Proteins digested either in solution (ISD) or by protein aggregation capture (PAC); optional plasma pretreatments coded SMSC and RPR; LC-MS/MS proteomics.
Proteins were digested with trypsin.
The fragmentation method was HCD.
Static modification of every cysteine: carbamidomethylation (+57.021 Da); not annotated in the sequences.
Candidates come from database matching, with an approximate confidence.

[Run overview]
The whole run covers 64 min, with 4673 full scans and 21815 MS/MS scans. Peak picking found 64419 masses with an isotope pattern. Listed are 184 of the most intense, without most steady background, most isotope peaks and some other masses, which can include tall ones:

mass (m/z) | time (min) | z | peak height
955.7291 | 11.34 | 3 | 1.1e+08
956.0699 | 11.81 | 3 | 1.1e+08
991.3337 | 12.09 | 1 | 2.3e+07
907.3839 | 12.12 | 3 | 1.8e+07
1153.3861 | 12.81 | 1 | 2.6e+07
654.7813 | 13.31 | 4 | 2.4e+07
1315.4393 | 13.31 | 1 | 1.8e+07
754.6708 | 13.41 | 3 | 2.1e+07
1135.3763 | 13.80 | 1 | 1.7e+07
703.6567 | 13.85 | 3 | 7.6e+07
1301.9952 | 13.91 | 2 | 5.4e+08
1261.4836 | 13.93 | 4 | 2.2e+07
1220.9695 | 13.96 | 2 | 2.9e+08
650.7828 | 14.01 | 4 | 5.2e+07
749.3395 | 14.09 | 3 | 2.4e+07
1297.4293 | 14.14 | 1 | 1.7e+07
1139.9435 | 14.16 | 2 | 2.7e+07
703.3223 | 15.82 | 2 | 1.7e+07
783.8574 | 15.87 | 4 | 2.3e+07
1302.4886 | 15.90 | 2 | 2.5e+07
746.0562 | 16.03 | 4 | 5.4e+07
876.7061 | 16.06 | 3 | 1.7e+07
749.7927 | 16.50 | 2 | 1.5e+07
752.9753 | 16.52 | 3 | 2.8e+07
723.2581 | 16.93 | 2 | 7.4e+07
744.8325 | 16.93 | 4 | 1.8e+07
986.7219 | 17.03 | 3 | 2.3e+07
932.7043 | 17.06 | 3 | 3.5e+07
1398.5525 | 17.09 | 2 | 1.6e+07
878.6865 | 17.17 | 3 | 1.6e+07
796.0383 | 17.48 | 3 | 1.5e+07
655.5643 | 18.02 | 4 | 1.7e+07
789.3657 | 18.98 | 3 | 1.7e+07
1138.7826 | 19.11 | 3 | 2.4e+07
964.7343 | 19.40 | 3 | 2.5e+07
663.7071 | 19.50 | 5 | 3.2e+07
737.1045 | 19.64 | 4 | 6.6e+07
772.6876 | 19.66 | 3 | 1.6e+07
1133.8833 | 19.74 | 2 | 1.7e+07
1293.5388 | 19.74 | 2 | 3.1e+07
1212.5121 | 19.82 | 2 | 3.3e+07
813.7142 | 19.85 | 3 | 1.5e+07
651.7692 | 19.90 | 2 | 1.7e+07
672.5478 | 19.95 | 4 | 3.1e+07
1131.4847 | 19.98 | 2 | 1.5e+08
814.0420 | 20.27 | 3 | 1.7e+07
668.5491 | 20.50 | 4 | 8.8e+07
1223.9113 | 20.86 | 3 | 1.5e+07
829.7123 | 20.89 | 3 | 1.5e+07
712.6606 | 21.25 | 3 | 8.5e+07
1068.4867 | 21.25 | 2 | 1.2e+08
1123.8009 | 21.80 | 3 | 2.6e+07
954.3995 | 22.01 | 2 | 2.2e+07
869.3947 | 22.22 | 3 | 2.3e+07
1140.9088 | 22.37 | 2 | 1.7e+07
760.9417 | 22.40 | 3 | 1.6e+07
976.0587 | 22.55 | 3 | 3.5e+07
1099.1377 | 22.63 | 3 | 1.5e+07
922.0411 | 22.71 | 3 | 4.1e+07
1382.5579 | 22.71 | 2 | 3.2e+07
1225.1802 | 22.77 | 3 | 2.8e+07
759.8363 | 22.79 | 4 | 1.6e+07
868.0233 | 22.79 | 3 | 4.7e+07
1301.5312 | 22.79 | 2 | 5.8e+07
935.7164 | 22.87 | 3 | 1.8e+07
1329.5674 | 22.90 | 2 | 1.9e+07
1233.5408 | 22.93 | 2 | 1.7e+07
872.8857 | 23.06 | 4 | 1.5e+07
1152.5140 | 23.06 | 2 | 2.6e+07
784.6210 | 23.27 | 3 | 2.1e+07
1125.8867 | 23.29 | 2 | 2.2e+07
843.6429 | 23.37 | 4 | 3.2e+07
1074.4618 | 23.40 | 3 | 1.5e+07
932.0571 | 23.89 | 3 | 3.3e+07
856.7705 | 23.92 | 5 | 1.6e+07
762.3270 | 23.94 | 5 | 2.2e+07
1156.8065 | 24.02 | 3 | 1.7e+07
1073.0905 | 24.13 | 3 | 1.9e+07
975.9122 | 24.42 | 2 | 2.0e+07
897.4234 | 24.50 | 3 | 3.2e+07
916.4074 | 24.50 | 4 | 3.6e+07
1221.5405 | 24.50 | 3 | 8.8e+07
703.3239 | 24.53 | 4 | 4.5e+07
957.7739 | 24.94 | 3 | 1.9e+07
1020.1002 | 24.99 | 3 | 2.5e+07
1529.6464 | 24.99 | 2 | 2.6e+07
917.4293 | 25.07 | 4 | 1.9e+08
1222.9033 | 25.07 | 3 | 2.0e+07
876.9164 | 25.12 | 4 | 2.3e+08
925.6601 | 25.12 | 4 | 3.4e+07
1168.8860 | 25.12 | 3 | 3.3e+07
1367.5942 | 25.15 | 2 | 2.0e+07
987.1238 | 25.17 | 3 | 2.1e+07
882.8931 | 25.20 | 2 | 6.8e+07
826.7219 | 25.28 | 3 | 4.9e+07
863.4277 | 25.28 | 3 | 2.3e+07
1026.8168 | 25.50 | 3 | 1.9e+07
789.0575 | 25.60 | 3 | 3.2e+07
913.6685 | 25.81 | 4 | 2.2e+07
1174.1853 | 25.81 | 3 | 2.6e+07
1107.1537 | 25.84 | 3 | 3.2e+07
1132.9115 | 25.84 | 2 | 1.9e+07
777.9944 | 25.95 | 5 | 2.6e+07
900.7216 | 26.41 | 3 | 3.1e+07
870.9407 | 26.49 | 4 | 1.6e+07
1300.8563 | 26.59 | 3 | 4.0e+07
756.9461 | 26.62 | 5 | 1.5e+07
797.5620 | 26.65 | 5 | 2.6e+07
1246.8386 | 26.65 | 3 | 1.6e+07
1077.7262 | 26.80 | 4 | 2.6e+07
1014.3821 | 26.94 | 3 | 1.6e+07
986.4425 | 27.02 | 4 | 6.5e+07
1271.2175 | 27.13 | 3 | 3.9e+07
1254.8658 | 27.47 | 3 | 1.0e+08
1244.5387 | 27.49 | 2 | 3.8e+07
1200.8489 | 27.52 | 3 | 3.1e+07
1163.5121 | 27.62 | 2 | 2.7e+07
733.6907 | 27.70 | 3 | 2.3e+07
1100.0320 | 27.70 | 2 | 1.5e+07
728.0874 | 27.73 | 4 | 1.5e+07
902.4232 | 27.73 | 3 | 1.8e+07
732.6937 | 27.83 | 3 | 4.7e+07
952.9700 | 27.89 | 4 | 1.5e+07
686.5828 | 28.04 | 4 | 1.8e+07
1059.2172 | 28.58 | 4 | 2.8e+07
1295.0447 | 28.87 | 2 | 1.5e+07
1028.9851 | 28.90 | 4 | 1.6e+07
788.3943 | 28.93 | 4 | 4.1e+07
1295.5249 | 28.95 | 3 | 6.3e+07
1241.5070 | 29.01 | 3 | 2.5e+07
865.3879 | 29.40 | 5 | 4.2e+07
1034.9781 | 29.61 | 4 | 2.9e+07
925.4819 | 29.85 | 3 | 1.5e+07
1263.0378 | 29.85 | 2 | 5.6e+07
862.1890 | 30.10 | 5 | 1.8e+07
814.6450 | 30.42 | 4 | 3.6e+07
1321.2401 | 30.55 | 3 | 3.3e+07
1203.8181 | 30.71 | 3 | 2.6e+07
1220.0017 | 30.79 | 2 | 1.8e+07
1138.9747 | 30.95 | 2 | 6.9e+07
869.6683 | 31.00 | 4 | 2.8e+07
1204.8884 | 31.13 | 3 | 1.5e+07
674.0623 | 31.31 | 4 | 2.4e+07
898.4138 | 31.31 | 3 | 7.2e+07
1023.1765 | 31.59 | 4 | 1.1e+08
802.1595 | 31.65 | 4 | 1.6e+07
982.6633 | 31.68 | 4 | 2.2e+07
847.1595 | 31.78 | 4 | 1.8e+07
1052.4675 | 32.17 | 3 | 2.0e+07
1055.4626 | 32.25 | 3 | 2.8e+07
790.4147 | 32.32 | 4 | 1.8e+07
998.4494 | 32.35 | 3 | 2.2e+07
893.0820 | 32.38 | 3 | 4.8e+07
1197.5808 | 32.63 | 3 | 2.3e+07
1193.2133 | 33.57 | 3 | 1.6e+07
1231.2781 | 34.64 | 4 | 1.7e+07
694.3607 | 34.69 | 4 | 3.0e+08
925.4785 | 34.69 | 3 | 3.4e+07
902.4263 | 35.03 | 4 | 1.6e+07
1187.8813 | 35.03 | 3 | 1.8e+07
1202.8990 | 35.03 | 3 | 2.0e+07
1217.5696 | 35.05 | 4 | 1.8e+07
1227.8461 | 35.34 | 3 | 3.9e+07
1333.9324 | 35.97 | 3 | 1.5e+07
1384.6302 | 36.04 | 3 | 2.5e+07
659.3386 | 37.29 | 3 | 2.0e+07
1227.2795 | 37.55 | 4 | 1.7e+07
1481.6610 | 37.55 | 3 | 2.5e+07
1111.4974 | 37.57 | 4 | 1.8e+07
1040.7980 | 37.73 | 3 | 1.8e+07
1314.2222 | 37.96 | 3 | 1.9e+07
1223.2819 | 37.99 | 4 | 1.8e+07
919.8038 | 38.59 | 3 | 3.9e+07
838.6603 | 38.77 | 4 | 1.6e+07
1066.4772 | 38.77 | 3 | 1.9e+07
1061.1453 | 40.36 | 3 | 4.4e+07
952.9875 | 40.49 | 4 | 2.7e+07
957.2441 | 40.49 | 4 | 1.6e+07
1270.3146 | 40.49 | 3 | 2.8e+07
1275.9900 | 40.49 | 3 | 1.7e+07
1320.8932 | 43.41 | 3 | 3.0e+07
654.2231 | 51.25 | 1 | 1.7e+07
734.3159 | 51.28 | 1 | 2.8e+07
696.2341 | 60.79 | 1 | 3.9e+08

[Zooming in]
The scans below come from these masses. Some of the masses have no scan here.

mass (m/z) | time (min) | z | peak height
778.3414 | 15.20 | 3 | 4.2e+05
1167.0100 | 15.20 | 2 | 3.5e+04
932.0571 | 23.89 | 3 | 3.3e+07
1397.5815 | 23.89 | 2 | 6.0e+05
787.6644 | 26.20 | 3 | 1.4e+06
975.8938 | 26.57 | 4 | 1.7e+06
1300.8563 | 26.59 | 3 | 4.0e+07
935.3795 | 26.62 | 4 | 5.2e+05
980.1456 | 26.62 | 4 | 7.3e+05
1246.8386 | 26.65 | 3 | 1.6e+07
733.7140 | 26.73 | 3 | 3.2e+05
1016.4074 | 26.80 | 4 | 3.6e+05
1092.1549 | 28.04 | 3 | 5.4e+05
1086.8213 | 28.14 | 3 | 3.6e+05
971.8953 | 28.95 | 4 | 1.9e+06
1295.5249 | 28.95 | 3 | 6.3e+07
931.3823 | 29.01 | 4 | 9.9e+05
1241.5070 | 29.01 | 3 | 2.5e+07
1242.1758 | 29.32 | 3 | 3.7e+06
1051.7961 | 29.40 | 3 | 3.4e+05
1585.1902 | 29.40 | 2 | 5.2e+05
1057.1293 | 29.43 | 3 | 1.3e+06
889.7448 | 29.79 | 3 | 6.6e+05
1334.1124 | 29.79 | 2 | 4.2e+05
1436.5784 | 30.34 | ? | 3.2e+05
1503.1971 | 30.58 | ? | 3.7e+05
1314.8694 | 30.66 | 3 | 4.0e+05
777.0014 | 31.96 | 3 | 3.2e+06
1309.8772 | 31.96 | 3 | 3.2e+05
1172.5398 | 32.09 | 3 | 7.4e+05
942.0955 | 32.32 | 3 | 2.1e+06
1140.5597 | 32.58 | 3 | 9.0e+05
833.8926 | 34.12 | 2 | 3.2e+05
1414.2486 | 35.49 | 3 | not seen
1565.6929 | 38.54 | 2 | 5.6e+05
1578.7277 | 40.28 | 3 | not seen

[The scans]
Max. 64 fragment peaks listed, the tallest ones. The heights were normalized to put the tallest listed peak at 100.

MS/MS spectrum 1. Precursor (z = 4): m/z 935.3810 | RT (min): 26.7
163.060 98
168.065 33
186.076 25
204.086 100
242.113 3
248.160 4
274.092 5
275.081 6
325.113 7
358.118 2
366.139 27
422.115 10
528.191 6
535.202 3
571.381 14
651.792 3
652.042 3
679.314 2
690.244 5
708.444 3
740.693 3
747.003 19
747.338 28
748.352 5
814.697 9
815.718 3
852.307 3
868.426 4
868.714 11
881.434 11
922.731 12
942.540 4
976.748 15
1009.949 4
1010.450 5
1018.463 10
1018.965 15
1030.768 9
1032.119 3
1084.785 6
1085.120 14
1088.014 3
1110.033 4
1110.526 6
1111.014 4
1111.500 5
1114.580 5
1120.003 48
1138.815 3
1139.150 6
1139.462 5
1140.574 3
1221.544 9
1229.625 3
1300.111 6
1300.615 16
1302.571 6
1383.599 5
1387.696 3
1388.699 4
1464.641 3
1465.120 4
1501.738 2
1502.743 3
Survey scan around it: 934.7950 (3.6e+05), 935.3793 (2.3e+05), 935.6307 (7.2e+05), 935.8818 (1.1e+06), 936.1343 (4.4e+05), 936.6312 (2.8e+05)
Suggested sequence: CNM(+15.99)INGTDGDSFHPLITK carrying about 1703 Da of N-glycan of unsettled composition (highly likely, 90%)
Annotated peaks:
248.160 y2
571.381 y5
708.444 y6
942.540 y8
1114.580 y10
1229.625 y11
1387.696 y13
1501.738 y14
881.434 y16^2
275.081 b2
422.115 b3
535.202 b4
358.118 b3-64
168.065 ox HexNAc-2H2O
186.076 ox HexNAc-H2O
204.086 ox HexNAc
366.139 ox HexHexNAc
528.191 ox Hex2HexNAc
651.792 Y3^4
679.314 Y0^3
747.003 Y1^3
814.697 Y2^3
868.714 Y3^3
922.731 Y4^3
976.748 Y5^3
1018.463 Y0^2
1120.003 Y1^2
1221.544 Y2^2
1302.571 Y3^2
1383.599 Y4^2
1464.641 Y5^2
652.042 Y3^4 M+1
747.338 Y1^3 M+1
1018.965 Y0^2 M+1
1388.699 y13 M+1
1502.743 y14 M+1

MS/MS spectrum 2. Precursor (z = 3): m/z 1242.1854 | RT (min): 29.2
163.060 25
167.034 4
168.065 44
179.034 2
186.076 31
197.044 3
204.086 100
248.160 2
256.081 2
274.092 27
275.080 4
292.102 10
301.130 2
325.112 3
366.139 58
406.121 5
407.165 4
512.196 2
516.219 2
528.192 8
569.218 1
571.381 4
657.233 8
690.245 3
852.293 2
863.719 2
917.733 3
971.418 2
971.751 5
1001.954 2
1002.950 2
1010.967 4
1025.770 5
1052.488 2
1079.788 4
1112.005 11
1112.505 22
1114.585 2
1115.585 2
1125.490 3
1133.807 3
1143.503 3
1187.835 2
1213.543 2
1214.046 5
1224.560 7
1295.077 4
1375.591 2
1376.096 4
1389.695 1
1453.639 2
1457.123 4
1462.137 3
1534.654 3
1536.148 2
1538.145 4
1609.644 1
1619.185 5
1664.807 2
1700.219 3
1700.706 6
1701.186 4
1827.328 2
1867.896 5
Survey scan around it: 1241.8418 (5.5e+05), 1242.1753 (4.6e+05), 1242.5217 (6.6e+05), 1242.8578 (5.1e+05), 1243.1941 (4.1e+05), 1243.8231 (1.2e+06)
Suggested sequence: CNMINGTDGDSFHPLITK with an N-glycan of about 1705 Da, composition not settled (highly likely, 90%)
Annotated peaks:
248.160 y2
571.381 y5
1114.585 y10
275.080 b2
406.121 b3
168.065 ox HexNAc-2H2O
186.076 ox HexNAc-H2O
204.086 ox HexNAc
366.139 ox HexHexNAc
528.192 ox Hex2HexNAc
971.418 Y5^3
1112.005 Y1^2
1213.543 Y2^2
1375.591 Y4^2
1112.505 Y1^2 M+1
1115.585 y10 M+1
1214.046 Y2^2 M+1
1376.096 Y4^2 M+1

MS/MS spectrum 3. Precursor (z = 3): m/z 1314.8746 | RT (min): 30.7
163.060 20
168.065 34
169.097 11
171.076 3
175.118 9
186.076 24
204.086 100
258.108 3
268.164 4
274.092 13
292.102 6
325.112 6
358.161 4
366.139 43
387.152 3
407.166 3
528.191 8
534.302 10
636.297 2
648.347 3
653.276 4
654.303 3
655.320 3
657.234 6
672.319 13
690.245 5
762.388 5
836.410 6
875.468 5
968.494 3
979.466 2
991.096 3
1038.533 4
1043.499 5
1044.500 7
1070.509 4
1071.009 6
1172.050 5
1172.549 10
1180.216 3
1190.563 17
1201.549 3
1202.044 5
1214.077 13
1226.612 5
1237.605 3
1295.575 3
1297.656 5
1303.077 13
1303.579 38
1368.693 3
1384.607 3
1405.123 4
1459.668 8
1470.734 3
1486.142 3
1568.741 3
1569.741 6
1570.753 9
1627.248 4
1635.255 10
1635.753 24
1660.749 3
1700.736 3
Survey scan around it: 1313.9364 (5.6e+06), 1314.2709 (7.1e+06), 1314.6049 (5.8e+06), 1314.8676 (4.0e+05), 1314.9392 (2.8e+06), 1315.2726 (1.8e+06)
Suggested sequence: M(+15.99)DPPCTNTTAASTYLNNPYVR plus an N-glycan near 1541 Da; its composition is open (highly likely, 90%)
Annotated peaks:
175.118 y1
534.302 y4
648.347 y5
762.388 y6
875.468 y7
1038.533 y8
1226.612 y10
1297.656 y11
1368.693 y12
1070.509 y19^2
168.065 ox HexNAc-2H2O
186.076 ox HexNAc-H2O
204.086 ox HexNAc
366.139 ox HexHexNAc
528.191 ox Hex2HexNAc
1201.549 Y0^2
1303.077 Y1^2
1071.009 y19^2 M+1
1202.044 Y0^2 M+1
1303.579 Y1^2 M+1

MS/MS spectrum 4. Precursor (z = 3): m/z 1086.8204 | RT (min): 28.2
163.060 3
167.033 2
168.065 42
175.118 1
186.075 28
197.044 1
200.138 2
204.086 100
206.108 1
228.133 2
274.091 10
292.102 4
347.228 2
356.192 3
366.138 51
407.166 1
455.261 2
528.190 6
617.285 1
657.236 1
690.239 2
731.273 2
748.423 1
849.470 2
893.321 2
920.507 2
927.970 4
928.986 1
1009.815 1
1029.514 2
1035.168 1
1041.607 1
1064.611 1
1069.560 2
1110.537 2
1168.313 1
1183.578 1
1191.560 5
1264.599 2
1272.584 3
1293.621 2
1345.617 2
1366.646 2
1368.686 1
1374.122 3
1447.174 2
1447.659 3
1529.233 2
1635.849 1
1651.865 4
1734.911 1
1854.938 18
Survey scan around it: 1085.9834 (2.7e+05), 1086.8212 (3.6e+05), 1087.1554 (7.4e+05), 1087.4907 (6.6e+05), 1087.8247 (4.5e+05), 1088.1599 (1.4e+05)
Suggested sequence: NLQVYNATSNSLTVK carrying about 1607 Da of N-glycan of unsettled composition (highly likely, 90%)
Annotated peaks:
347.228 y3
748.423 y7
849.470 y8
920.507 y9
228.133 b2
356.192 b3
455.261 b4
200.138 a2
168.065 ox HexNAc-2H2O
186.075 ox HexNAc-H2O
204.086 ox HexNAc
366.138 ox HexHexNAc
528.190 ox Hex2HexNAc
927.970 Y1^2
1029.514 Y2^2
1110.537 Y3^2
1191.560 Y4^2
1272.584 Y5^2
1651.865 Y0
1854.938 Y1

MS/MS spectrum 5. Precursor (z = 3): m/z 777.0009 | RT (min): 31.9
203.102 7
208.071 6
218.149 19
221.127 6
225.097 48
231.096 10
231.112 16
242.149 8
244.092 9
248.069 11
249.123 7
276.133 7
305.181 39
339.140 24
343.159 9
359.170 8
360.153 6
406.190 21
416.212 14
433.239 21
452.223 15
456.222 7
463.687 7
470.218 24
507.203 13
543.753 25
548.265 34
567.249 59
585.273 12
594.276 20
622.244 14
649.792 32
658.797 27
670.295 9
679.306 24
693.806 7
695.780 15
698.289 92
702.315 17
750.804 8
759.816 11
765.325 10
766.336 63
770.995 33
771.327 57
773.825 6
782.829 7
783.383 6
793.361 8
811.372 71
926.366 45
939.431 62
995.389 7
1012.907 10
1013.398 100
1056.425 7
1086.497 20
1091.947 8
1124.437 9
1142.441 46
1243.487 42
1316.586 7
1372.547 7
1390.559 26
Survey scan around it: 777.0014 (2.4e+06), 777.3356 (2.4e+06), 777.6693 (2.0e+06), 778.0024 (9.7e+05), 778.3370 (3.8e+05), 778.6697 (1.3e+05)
Suggested sequence: SHNLDMIQFTESCSMDQSAK (almost certain, 99%)
Annotated peaks:
218.149 y2
305.181 y3
433.239 y4
548.265 y5
679.306 y6
766.336 y7
926.366 y8
463.687 y8^2
1013.398 y9
507.203 y9^2
1142.441 y10
1243.487 y11
622.244 y11^2
1390.559 y12
695.780 y12^2
759.816 y13^2
225.097 b2
339.140 b3
452.223 b4
567.249 b5
698.289 b6
811.372 b7
406.190 b7^2
939.431 b8
470.218 b8^2
1086.497 b9
543.753 b9^2
594.276 b10^2
1316.586 b11
658.797 b11^2
702.315 b12^2
1012.907 b17^2
1056.425 b18^2
1091.947 b19^2
416.212 y4-17
995.389 y9-18
1124.437 y10-18
1372.547 y12-18
750.804 y13-18^2
793.361 b7-18
585.273 b10-18^2
649.792 b11-18^2
693.806 b12-17^2
670.295 a6
783.383 a7
770.995 p-18^3
771.327 p-17^3
203.102 internal TE-28
221.127 internal FT-28
231.096 internal TE
231.112 internal FT-18
242.149 internal IQ
244.092 internal DQ
248.069 internal SC
249.123 internal FT
276.133 internal QF
343.159 internal NLD

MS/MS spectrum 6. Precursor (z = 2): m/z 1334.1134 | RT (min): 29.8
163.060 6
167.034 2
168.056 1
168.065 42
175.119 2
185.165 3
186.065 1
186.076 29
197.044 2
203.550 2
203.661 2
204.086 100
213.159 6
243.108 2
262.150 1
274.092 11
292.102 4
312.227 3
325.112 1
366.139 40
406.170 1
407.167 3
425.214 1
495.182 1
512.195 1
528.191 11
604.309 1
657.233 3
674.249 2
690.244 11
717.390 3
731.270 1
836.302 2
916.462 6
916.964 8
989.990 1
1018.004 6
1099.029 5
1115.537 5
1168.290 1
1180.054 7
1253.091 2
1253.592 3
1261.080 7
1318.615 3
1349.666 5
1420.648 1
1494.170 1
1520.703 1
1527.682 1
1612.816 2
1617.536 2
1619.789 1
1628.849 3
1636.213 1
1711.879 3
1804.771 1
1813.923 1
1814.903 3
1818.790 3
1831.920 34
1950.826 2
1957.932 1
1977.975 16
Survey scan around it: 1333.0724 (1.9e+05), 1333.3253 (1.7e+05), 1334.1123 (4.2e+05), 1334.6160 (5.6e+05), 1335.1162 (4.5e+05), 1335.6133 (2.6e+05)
Suggested sequence: IVVYNQPYINYSR, glycosylated (about 1038 Da of glycan, composition uncertain) (highly likely, 90%)
Annotated peaks:
175.119 y1
262.150 y2
425.214 y3
213.159 b2
312.227 b3
717.390 b6
185.165 a2
168.065 ox HexNAc-2H2O
186.076 ox HexNAc-H2O
204.086 ox HexNAc
366.139 ox HexHexNAc
512.195 ox HexHexNAcFuc
528.191 ox Hex2HexNAc
916.462 Y1^2
1018.004 Y2^2
1099.029 Y3^2
1180.054 Y4^2
1261.080 Y5^2
1628.849 Y0
1831.920 Y1
1977.975 Y1+Fuc
243.108 internal NQ
406.170 internal YNQ
916.964 Y1^2 M+1

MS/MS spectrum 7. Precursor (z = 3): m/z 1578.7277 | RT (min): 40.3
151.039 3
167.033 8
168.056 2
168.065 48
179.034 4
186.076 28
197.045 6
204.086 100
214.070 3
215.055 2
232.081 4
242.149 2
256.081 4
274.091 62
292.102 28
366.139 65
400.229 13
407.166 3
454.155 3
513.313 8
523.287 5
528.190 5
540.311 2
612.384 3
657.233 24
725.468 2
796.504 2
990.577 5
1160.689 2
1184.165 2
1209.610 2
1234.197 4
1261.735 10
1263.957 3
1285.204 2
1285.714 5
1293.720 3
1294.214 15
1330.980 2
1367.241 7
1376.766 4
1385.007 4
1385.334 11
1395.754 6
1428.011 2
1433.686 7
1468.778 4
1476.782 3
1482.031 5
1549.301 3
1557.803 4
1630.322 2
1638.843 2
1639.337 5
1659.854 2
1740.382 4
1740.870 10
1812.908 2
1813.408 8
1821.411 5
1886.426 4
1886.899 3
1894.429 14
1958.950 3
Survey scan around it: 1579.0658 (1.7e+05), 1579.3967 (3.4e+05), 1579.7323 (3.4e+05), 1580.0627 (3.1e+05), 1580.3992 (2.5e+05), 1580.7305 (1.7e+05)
Suggested sequence: unassigned

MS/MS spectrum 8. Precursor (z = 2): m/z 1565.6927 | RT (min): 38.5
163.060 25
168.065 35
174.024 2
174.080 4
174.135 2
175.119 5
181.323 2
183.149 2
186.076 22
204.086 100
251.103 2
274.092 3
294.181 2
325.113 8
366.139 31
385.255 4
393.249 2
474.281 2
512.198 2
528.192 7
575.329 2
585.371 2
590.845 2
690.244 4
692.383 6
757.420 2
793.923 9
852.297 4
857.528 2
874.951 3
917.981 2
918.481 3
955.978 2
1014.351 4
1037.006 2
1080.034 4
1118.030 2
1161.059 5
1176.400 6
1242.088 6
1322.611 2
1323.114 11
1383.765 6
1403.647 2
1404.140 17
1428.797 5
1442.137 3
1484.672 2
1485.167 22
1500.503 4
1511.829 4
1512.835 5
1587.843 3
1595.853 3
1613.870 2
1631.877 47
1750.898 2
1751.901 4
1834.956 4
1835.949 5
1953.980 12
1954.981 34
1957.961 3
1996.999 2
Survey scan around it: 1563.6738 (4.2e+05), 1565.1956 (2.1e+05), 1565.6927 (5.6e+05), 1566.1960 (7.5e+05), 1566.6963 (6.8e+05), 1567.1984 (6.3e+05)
Suggested sequence: DYYPINESLASLPLR carrying about 1378 Da of N-glycan of unsettled composition, taking the precursor as the M+1 isotope peak (highly likely, 90%)
Annotated peaks:
175.119 y1
385.255 y3
585.371 y5
251.103 a2
168.065 ox HexNAc-2H2O
186.076 ox HexNAc-H2O
204.086 ox HexNAc
366.139 ox HexHexNAc
528.192 ox Hex2HexNAc
1750.898 Y0
1953.980 Y1
1751.901 Y0 M+1

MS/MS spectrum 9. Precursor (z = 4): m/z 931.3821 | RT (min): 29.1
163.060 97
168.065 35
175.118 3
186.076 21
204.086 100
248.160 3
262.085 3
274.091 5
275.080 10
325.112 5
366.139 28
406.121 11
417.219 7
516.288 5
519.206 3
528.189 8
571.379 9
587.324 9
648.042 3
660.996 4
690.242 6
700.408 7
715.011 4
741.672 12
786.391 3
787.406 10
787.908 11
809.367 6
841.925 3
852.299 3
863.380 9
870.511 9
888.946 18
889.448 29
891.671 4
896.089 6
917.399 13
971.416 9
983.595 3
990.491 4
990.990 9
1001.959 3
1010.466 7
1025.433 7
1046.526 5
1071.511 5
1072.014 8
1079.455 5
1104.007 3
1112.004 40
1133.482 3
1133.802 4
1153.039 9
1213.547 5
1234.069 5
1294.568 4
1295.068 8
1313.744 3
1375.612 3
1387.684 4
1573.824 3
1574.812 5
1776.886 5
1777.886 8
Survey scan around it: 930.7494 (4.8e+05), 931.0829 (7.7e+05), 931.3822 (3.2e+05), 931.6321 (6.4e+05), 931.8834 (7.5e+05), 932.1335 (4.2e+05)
Suggested sequence: CNMIN(+1702.58)GTDGDSFHPLITK (highly likely, 90%)
Annotated peaks:
248.160 y2
571.379 y5
1387.684 y13
275.080 b2
406.121 b3
519.206 b4
168.065 ox HexNAc-2H2O
186.076 ox HexNAc-H2O
204.086 ox HexNAc
366.139 ox HexHexNAc
528.189 ox Hex2HexNAc
741.672 Y1^3
809.367 Y2^3
863.380 Y3^3
917.399 Y4^3
971.416 Y5^3
1010.466 Y0^2
1112.004 Y1^2
1213.547 Y2^2
1294.568 Y3^2
1295.068 Y3^2 M+1

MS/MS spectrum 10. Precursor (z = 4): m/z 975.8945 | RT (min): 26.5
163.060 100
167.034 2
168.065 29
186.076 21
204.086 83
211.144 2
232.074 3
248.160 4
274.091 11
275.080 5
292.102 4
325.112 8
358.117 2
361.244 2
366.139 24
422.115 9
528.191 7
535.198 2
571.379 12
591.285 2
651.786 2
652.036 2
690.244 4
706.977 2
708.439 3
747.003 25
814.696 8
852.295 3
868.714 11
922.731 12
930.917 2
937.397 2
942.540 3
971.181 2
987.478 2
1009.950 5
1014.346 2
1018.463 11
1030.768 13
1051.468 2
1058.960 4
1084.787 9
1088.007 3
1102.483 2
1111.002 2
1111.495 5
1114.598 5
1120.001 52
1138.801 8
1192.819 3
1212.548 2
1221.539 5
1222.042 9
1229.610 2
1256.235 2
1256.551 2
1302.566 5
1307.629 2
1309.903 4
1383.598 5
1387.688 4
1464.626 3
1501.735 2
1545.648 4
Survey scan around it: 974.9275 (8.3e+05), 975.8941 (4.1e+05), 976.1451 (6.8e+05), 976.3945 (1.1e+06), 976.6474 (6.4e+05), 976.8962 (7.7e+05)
Suggested sequence: CNM(+15.99)INGTDGDSFHPLITK carrying about 1865 Da of N-glycan of unsettled composition (highly likely, 90%)
Annotated peaks:
248.160 y2
361.244 y3
571.379 y5
708.439 y6
942.540 y8
1114.598 y10
1229.610 y11
1387.688 y13
1501.735 y14
275.080 b2
422.115 b3
535.198 b4
358.117 b3-64
168.065 ox HexNAc-2H2O
186.076 ox HexNAc-H2O
204.086 ox HexNAc
366.139 ox HexHexNAc
528.191 ox Hex2HexNAc
651.786 Y3^4
747.003 Y1^3
814.696 Y2^3
868.714 Y3^3
922.731 Y4^3
1018.463 Y0^2
1120.001 Y1^2
1221.539 Y2^2
1302.566 Y3^2
1383.598 Y4^2
1464.626 Y5^2
211.144 internal PL
652.036 Y3^4 M+1
1222.042 Y2^2 M+1

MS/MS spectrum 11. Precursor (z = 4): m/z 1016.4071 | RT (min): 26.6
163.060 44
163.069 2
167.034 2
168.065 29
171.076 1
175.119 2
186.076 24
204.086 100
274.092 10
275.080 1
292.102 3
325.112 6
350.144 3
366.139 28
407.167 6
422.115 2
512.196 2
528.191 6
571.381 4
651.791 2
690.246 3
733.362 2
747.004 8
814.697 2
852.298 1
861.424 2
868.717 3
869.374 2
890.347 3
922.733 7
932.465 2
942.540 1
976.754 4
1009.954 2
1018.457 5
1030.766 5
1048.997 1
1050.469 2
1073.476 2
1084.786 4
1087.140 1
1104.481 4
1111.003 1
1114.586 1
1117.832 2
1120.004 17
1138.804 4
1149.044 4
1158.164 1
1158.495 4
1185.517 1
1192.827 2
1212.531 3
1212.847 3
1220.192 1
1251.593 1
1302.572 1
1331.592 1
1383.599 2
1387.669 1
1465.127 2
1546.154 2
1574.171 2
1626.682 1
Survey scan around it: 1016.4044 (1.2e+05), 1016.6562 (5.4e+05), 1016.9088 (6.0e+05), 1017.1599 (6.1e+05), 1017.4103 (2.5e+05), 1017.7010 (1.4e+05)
Suggested sequence: CNM(+15.99)INGTDGDSFHPLITK plus an N-glycan near 2027 Da; its composition is open (highly likely, 90%)
Annotated peaks:
571.381 y5
942.540 y8
1114.586 y10
1387.669 y13
275.080 b2
422.115 b3
168.065 ox HexNAc-2H2O
186.076 ox HexNAc-H2O
204.086 ox HexNAc
366.139 ox HexHexNAc
528.191 ox Hex2HexNAc
651.791 Y3^4
747.004 Y1^3
814.697 Y2^3
868.717 Y3^3
922.733 Y4^3
976.754 Y5^3
1018.457 Y0^2
1120.004 Y1^2
1302.572 Y3^2
1383.599 Y4^2

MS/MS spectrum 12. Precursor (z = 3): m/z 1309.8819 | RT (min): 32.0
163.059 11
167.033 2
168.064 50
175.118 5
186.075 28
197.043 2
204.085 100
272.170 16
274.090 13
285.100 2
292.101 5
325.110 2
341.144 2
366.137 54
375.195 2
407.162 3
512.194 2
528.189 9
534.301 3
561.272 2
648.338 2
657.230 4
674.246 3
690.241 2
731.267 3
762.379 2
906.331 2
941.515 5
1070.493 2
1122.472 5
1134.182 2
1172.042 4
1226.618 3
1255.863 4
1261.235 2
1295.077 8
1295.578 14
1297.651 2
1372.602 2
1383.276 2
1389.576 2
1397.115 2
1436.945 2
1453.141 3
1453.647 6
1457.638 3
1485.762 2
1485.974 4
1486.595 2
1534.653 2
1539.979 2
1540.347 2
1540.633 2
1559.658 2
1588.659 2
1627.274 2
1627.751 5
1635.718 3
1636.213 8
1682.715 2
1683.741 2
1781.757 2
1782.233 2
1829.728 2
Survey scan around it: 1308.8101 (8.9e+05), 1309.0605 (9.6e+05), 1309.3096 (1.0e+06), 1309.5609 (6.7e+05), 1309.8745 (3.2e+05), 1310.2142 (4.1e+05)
Suggested sequence: no reliable match

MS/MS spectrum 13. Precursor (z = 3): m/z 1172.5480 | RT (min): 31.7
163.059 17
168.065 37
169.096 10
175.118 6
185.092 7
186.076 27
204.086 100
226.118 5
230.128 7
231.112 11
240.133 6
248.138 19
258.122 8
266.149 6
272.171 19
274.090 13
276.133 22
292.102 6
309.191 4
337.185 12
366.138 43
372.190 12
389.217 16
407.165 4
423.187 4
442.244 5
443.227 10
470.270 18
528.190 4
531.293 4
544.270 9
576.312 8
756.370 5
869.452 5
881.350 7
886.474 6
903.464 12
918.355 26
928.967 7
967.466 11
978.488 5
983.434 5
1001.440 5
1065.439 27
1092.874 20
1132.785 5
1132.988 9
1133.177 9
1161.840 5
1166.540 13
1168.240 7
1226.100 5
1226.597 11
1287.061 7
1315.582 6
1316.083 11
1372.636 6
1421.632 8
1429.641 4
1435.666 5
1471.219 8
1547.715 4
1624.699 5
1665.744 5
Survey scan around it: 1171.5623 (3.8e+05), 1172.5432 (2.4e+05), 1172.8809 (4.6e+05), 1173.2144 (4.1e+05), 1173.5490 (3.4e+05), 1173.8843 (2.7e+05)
Suggested sequence: QFIAAQNLGPASGHGTPASSPSSSSLPSPM(+15.99)S(+79.97)PTPR (about even, 55%); QFIAAQNLGPASGHGTPASSPSSSSLPSP(+15.99)MS(+79.97)PTPR (less likely, 20%); QFIAAQNLGPASGHGTPASSPSSSSLPS(+79.97)PM(+15.99)SPTPR (less likely, 5%)
The site of the modification is ambiguous.
Annotated peaks, assuming the first:
175.118 y1
272.171 y2
470.270 y4
881.350 y7
1065.439 y9
983.434 y19^2
1287.061 y26^2
1315.582 y27^2
276.133 b2
389.217 b3
531.293 b5
886.474 b8
1226.100 b26^2
967.466 y9-98
1001.440 y9-64
258.122 b2-18
372.190 b3-17
442.244 b4-18
443.227 b4-17
756.370 b7-17
869.452 b8-17
248.138 a2
1166.540 p-18^3
226.118 internal GPA
1226.597 b26^2 M+1
1316.083 y27^2 M+1

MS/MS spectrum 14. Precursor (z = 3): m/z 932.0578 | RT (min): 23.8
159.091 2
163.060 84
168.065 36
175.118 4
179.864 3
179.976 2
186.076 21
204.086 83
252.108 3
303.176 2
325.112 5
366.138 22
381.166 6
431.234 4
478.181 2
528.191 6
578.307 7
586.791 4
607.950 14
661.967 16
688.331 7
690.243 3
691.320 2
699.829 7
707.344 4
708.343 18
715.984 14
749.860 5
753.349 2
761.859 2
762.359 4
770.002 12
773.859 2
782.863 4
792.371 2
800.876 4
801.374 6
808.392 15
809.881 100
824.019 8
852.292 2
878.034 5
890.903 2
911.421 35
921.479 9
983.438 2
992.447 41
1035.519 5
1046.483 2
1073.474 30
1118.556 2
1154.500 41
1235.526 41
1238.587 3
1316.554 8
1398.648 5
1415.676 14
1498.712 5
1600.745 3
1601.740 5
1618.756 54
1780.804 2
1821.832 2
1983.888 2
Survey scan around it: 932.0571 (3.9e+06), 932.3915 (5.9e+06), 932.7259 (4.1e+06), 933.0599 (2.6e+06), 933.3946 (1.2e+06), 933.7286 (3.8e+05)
Suggested sequence: WGHN(+1378.48)ITEFQQR (highly likely, 90%)
Annotated peaks:
175.118 y1
303.176 y2
431.234 y3
578.307 y4
707.344 y5
808.392 y6
921.479 y7
1035.519 y8
586.791 y9^2
381.166 b3
478.181 b4-17
168.065 ox HexNAc-2H2O
186.076 ox HexNAc-H2O
204.086 ox HexNAc
366.138 ox HexHexNAc
528.191 ox Hex2HexNAc
607.950 Y2^3
661.967 Y3^3
708.343 Y0^2
715.984 Y4^3
770.002 Y5^3
809.881 Y1^2
911.421 Y2^2
992.447 Y3^2
1073.474 Y4^2
1154.500 Y5^2
1415.676 Y0
1618.756 Y1
1821.832 Y2
1983.888 Y3
252.108 internal HN
159.091 imm W

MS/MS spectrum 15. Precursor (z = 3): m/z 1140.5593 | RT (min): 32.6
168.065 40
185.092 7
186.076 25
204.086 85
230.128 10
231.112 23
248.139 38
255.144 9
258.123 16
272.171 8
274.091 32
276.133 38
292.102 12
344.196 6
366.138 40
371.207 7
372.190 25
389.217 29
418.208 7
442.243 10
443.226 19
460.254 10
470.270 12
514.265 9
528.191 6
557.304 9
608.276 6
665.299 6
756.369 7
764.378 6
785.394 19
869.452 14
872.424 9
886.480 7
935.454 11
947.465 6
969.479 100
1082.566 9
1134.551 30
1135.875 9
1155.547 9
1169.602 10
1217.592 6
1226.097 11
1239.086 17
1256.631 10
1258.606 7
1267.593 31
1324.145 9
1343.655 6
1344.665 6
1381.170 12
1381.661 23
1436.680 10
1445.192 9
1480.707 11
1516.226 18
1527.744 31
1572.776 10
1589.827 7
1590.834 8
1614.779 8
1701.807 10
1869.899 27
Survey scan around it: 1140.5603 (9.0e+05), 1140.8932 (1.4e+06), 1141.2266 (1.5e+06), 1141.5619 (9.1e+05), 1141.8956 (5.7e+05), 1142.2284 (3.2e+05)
Suggested sequence: QFIAAQNLGPASGHGTPASSPSSSSLPSPMSPTPR (almost certain, 99%)
Annotated peaks:
272.171 y2
470.270 y4
557.304 y5
785.394 y7
872.424 y8
969.479 y9
1082.566 y10
1169.602 y11
1256.631 y12
1343.655 y13
1527.744 y15
764.378 y15^2
1614.779 y16
1701.807 y17
1869.899 y19
935.454 y19^2
1239.086 y26^2
1267.593 y27^2
1324.145 y28^2
1381.170 y29^2
1445.192 y30^2
1480.707 y31^2
1516.226 y32^2
1572.776 y33^2
276.133 b2
389.217 b3
460.254 b4
886.480 b8
1226.097 b26^2
255.144 y2-17
1258.606 y27-18^2
1436.680 y30-17^2
258.123 b2-18
371.207 b3-18
372.190 b3-17
442.243 b4-18
443.226 b4-17
514.265 b5-17
756.369 b7-17
869.452 b8-17
1217.592 b26-17^2
248.139 a2
1134.551 p-18^3
185.092 internal SP
1344.665 y13 M+1
1381.661 y29^2 M+1

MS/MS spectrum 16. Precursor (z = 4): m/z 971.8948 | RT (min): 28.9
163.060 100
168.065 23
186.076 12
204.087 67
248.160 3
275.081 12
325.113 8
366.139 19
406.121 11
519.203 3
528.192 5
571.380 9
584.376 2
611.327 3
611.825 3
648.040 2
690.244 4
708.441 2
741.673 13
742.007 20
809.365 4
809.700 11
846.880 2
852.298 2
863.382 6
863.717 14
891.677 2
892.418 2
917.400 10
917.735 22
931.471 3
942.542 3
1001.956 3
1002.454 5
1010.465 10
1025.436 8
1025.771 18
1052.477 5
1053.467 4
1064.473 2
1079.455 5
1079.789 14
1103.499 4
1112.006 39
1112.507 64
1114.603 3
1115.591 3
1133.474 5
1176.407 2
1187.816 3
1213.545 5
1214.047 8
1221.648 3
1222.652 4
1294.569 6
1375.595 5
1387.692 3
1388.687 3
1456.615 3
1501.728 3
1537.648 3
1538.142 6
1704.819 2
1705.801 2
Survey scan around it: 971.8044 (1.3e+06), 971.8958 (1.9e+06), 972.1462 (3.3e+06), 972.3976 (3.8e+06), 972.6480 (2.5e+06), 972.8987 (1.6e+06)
Suggested sequence: CNMIN(+1864.63)GTDGDSFHPLITK (highly likely, 90%)
Annotated peaks:
248.160 y2
571.380 y5
708.441 y6
942.542 y8
1387.692 y13
1501.728 y14
275.081 b2
406.121 b3
519.203 b4
168.065 ox HexNAc-2H2O
186.076 ox HexNAc-H2O
204.087 ox HexNAc
366.139 ox HexHexNAc
528.192 ox Hex2HexNAc
741.673 Y1^3
809.365 Y2^3
863.382 Y3^3
917.400 Y4^3
1010.465 Y0^2
1112.006 Y1^2
1213.545 Y2^2
1294.569 Y3^2
1375.595 Y4^2
1456.615 Y5^2
742.007 Y1^3 M+1
809.700 Y2^3 M+1
863.717 Y3^3 M+1
917.735 Y4^3 M+1
1112.507 Y1^2 M+1
1214.047 Y2^2 M+1
1388.687 y13 M+1

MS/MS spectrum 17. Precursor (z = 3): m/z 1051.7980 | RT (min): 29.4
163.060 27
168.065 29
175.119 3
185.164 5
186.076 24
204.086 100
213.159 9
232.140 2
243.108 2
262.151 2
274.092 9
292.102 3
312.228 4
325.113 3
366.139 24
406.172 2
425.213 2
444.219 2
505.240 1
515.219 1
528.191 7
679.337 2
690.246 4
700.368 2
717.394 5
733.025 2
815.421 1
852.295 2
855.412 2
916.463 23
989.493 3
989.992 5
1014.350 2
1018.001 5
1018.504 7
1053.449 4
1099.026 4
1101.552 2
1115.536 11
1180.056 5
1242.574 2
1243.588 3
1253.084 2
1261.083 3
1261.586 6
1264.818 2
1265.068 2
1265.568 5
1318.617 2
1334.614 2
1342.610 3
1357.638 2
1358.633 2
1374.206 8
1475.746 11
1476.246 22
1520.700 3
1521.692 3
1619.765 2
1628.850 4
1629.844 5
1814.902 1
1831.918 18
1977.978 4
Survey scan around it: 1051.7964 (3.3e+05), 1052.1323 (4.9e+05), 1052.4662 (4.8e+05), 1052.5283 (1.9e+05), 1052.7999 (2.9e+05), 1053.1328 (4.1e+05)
Suggested sequence: IVVYNQPYINYSR plus an N-glycan near 1525 Da; its composition is open (highly likely, 90%)
Annotated peaks:
175.119 y1
262.151 y2
425.213 y3
213.159 b2
312.228 b3
717.394 b6
700.368 b6-17
185.164 a2
168.065 ox HexNAc-2H2O
186.076 ox HexNAc-H2O
204.086 ox HexNAc
366.139 ox HexHexNAc
528.191 ox Hex2HexNAc
733.025 Y3^3
916.463 Y1^2
989.493 Y1+Fuc^2
1018.001 Y2^2
1099.026 Y3^2
1180.056 Y4^2
1261.083 Y5^2
1628.850 Y0
1831.918 Y1
1977.978 Y1+Fuc
243.108 internal NQ
406.172 internal YNQ
505.240 internal VYNQ
989.992 Y1+Fuc^2 M+1
1018.504 Y2^2 M+1
1261.586 Y5^2 M+1
1629.844 Y0 M+1

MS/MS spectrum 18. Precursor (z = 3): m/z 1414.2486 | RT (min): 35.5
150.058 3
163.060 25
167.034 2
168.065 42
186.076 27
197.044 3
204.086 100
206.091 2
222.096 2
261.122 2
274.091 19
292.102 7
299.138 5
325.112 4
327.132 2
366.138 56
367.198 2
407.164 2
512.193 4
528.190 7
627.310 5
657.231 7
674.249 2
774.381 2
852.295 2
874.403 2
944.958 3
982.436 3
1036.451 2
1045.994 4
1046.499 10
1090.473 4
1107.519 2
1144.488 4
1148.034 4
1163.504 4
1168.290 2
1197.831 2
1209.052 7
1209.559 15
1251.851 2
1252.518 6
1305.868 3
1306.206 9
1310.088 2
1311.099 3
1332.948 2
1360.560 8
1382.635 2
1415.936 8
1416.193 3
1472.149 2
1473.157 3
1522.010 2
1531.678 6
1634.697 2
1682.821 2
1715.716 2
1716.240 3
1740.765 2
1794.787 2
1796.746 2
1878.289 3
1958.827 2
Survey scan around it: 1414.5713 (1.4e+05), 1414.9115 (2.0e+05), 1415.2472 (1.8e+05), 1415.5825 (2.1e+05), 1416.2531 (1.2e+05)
Suggested sequence: YYPPNGTFSLHYFPYYGK plus an N-glycan near 2027 Da; its composition is open (highly likely, 90%)
Annotated peaks:
367.198 y3
627.310 y5
774.381 y6
327.132 b2
299.138 a2
168.065 ox HexNAc-2H2O
186.076 ox HexNAc-H2O
204.086 ox HexNAc
366.138 ox HexHexNAc
528.190 ox Hex2HexNAc
1107.519 Y0^2
1209.052 Y1^2
261.122 internal YP
1209.559 Y1^2 M+1

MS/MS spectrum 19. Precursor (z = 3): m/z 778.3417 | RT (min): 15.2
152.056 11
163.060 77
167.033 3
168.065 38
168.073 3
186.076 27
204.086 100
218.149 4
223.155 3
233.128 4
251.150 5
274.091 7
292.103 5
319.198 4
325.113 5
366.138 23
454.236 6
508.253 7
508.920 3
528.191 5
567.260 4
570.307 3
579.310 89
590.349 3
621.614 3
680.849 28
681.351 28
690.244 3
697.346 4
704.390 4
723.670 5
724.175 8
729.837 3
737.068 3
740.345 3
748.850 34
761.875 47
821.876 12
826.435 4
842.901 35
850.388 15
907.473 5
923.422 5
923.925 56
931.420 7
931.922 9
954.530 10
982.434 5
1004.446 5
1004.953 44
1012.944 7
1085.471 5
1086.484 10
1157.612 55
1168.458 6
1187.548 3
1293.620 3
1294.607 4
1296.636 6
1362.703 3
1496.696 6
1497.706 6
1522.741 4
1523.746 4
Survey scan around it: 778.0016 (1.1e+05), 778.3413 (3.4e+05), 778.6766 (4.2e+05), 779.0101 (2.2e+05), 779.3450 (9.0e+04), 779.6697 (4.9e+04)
Suggested sequence: HLNGTITAK carrying about 1378 Da of N-glycan of unsettled composition (highly likely, 90%)
Annotated peaks:
218.149 y2
319.198 y3
590.349 y6
704.390 y7
251.150 b2
223.155 a2
168.065 ox HexNAc-2H2O
186.076 ox HexNAc-H2O
204.086 ox HexNAc
366.138 ox HexHexNAc
454.236 Y2^3
508.253 Y3^3
528.191 ox Hex2HexNAc
579.310 Y1^2
680.849 Y2^2
761.875 Y3^2
842.901 Y4^2
923.925 Y5^2
954.530 Y0
1157.612 Y1
1522.741 Y3
681.351 Y2^2 M+1
1523.746 Y3 M+1

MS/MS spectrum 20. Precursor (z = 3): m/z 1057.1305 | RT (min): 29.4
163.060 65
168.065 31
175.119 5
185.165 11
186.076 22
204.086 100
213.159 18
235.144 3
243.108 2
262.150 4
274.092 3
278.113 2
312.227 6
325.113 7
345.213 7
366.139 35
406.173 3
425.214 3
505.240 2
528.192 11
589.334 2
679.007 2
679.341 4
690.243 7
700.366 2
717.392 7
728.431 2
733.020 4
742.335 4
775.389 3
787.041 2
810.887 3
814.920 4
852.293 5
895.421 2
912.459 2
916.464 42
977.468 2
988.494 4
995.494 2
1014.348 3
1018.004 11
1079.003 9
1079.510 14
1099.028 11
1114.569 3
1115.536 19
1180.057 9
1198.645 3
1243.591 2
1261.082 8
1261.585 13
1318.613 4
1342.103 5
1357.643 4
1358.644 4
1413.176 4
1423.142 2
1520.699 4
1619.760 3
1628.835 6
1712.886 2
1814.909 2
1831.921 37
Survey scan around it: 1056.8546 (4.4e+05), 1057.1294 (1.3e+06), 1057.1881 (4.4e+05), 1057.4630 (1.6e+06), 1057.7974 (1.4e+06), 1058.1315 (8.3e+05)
Suggested sequence: IVVYNQPYINYSR plus an N-glycan near 1541 Da; its composition is open (highly likely, 90%)
Annotated peaks:
175.119 y1
262.150 y2
425.214 y3
912.459 y7
213.159 b2
312.227 b3
589.334 b5
717.392 b6
895.421 y7-17
700.366 b6-17
185.165 a2
168.065 ox HexNAc-2H2O
186.076 ox HexNAc-H2O
204.086 ox HexNAc
366.139 ox HexHexNAc
528.192 ox Hex2HexNAc
679.007 Y2^3
733.020 Y3^3
787.041 Y4^3
814.920 Y0^2
916.464 Y1^2
1018.004 Y2^2
1099.028 Y3^2
1180.057 Y4^2
1261.082 Y5^2
1628.835 Y0
1831.921 Y1
243.108 internal NQ
278.113 internal YN
406.173 internal YNQ
505.240 internal VYNQ
679.341 Y2^3 M+1
1261.585 Y5^2 M+1

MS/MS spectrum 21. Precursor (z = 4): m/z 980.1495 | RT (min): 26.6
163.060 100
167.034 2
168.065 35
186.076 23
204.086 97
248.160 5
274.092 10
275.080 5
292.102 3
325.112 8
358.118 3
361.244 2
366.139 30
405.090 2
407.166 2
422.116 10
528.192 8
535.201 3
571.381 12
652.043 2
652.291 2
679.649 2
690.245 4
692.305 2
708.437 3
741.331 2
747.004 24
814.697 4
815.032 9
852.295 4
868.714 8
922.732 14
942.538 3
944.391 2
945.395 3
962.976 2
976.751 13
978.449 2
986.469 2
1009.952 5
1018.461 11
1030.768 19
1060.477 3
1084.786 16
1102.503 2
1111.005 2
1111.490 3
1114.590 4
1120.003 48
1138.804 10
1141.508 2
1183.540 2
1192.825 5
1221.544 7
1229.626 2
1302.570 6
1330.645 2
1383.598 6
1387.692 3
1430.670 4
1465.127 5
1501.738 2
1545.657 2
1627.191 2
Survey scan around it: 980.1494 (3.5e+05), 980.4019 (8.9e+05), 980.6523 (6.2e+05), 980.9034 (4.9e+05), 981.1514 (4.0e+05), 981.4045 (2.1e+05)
Suggested sequence: CNM(+15.99)INGTDGDSFHPLITK with an N-glycan of about 1882 Da, composition not settled (highly likely, 90%)
Annotated peaks:
248.160 y2
361.244 y3
571.381 y5
708.437 y6
942.538 y8
1114.590 y10
1229.626 y11
1330.645 y12
1387.692 y13
1501.738 y14
275.080 b2
422.116 b3
535.201 b4
358.118 b3-64
405.090 b3-17
168.065 ox HexNAc-2H2O
186.076 ox HexNAc-H2O
204.086 ox HexNAc
274.092 ox NeuAc-H2O
292.102 ox NeuAc
366.139 ox HexHexNAc
528.192 ox Hex2HexNAc
692.305 Y4^4
747.004 Y1^3
814.697 Y2^3
868.714 Y3^3
922.732 Y4^3
976.751 Y5^3
1018.461 Y0^2
1120.003 Y1^2
1221.544 Y2^2
1302.570 Y3^2
1383.598 Y4^2
815.032 Y2^3 M+1

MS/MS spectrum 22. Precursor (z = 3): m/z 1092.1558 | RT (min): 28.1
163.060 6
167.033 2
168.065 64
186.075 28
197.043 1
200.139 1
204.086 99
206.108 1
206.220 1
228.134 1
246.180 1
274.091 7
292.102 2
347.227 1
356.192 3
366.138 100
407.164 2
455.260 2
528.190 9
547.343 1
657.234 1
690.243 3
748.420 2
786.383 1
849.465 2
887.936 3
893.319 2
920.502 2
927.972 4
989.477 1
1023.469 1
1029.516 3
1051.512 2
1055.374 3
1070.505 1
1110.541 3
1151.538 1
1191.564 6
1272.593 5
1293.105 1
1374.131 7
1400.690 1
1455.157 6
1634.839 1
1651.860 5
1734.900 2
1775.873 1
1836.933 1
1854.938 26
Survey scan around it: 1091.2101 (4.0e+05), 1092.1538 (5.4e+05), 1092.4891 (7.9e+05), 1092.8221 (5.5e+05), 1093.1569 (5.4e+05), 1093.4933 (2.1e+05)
Suggested sequence: NLQVYNATSNSLTVK with an N-glycan of about 1623 Da, composition not settled (highly likely, 90%)
Annotated peaks:
246.180 y2
347.227 y3
547.343 y5
748.420 y7
849.465 y8
920.502 y9
228.134 b2
356.192 b3
455.260 b4
786.383 b7-17
200.139 a2
168.065 ox HexNAc-2H2O
186.075 ox HexNAc-H2O
204.086 ox HexNAc
366.138 ox HexHexNAc
528.190 ox Hex2HexNAc
927.972 Y1^2
1029.516 Y2^2
1110.541 Y3^2
1191.564 Y4^2
1272.593 Y5^2
1651.860 Y0
1854.938 Y1

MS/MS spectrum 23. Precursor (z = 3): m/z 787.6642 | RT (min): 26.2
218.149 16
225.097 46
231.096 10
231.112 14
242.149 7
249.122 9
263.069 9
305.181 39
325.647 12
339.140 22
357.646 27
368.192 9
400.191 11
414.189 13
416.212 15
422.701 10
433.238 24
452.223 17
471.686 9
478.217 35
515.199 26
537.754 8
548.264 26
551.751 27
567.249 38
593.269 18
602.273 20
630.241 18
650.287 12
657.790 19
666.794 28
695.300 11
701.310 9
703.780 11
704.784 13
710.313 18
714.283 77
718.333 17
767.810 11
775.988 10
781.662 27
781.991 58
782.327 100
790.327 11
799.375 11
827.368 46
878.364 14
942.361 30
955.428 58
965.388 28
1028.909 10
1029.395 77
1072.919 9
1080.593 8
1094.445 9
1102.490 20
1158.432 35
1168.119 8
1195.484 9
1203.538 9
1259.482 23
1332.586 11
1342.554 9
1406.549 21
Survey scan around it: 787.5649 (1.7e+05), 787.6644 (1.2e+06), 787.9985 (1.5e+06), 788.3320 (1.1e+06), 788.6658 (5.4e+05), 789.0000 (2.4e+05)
Compared with scan 5, this peptide measures about 31.99 Da heavier. The peaks in common include that scan's b2, b3, b4, b5, y2, y3, y4 and y5. Shifted by that mass, divided by the ion's charge: scan 5's b17^2 to 1028.909.
Suggested sequence: SHNLDM(+15.99)IQFTESCSM(+15.99)DQSAK (almost certain, 99%)
Annotated peaks:
218.149 y2
305.181 y3
433.238 y4
548.264 y5
695.300 y6
782.327 y7
942.361 y8
471.686 y8^2
1029.395 y9
515.199 y9^2
1158.432 y10
1259.482 y11
630.241 y11^2
1406.549 y12
703.780 y12^2
767.810 y13^2
225.097 b2
339.140 b3
452.223 b4
567.249 b5
714.283 b6
357.646 b6^2
827.368 b7
414.189 b7^2
955.428 b8
478.217 b8^2
1102.490 b9
551.751 b9^2
1203.538 b10
602.273 b10^2
1332.586 b11
666.794 b11^2
710.313 b12^2
790.327 b13^2
1028.909 b17^2
416.212 y4-17
718.333 y7-64
878.364 y8-64
1195.484 y11-64
1342.554 y12-64
650.287 b6-64
593.269 b10-18^2
657.790 b11-18^2
701.310 b12-18^2
799.375 a7
781.662 p-18^3
781.991 p-17^3
231.096 internal TE
231.112 internal FT-18
242.149 internal IQ
249.122 internal FT
263.069 internal DM(+15.99)

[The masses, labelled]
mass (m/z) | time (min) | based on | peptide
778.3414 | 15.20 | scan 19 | HLNGTITAK with an N-glycan of about 1378 Da, composition not settled
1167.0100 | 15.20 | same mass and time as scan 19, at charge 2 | HLNGTITAK with an N-glycan of about 1378 Da, composition not settled
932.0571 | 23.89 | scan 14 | WGHN(+1378.48)ITEFQQR
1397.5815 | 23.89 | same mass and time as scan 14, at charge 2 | WGHN(+1378.48)ITEFQQR
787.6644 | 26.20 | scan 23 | SHNLDM(+15.99)IQFTESCSM(+15.99)DQSAK
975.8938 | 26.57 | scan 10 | CNM(+15.99)INGTDGDSFHPLITK, glycosylated (about 1865 Da of glycan, composition uncertain)
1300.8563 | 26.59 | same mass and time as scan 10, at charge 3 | CNM(+15.99)INGTDGDSFHPLITK, glycosylated (about 1865 Da of glycan, composition uncertain)
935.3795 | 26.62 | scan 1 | CNM(+15.99)INGTDGDSFHPLITK, glycosylated (about 1703 Da of glycan, composition uncertain)
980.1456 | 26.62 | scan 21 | CNM(+15.99)INGTDGDSFHPLITK carrying about 1882 Da of N-glycan of unsettled composition
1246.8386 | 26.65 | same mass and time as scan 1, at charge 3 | CNM(+15.99)INGTDGDSFHPLITK, glycosylated (about 1703 Da of glycan, composition uncertain)
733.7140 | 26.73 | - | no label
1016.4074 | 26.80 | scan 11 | CNM(+15.99)INGTDGDSFHPLITK, glycosylated (about 2027 Da of glycan, composition uncertain)
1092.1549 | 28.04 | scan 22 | NLQVYNATSNSLTVK carrying about 1623 Da of N-glycan of unsettled composition
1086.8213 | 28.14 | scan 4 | NLQVYNATSNSLTVK, glycosylated (about 1607 Da of glycan, composition uncertain)
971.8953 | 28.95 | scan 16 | CNMIN(+1864.63)GTDGDSFHPLITK
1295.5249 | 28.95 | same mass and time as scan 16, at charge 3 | CNMIN(+1864.63)GTDGDSFHPLITK
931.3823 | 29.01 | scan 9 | CNMIN(+1702.58)GTDGDSFHPLITK
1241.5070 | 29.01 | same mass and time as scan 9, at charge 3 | CNMIN(+1702.58)GTDGDSFHPLITK
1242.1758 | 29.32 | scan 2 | CNMINGTDGDSFHPLITK with an N-glycan of about 1705 Da, composition not settled
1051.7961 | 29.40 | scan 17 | IVVYNQPYINYSR, glycosylated (about 1525 Da of glycan, composition uncertain)
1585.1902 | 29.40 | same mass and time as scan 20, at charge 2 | IVVYNQPYINYSR plus an N-glycan near 1541 Da; its composition is open
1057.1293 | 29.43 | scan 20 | IVVYNQPYINYSR plus an N-glycan near 1541 Da; its composition is open
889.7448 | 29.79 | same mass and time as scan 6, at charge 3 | IVVYNQPYINYSR plus an N-glycan near 1038 Da; its composition is open
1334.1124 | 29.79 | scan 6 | IVVYNQPYINYSR plus an N-glycan near 1038 Da; its composition is open
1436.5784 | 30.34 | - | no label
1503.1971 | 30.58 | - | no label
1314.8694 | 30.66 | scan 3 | M(+15.99)DPPCTNTTAASTYLNNPYVR, glycosylated (about 1541 Da of glycan, composition uncertain)
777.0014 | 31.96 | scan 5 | SHNLDMIQFTESCSMDQSAK
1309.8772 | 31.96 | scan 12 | no label
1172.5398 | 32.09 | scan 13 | QFIAAQNLGPASGHGTPASSPSSSSLPSPM(+15.99)S(+79.97)PTPR (site uncertain)
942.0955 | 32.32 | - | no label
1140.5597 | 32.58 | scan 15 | QFIAAQNLGPASGHGTPASSPSSSSLPSPMSPTPR
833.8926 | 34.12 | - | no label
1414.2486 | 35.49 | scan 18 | YYPPNGTFSLHYFPYYGK with an N-glycan of about 2027 Da, composition not settled
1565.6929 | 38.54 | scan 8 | DYYPINESLASLPLR carrying about 1378 Da of N-glycan of unsettled composition, taking the precursor as the M+1 isotope peak
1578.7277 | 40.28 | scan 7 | no label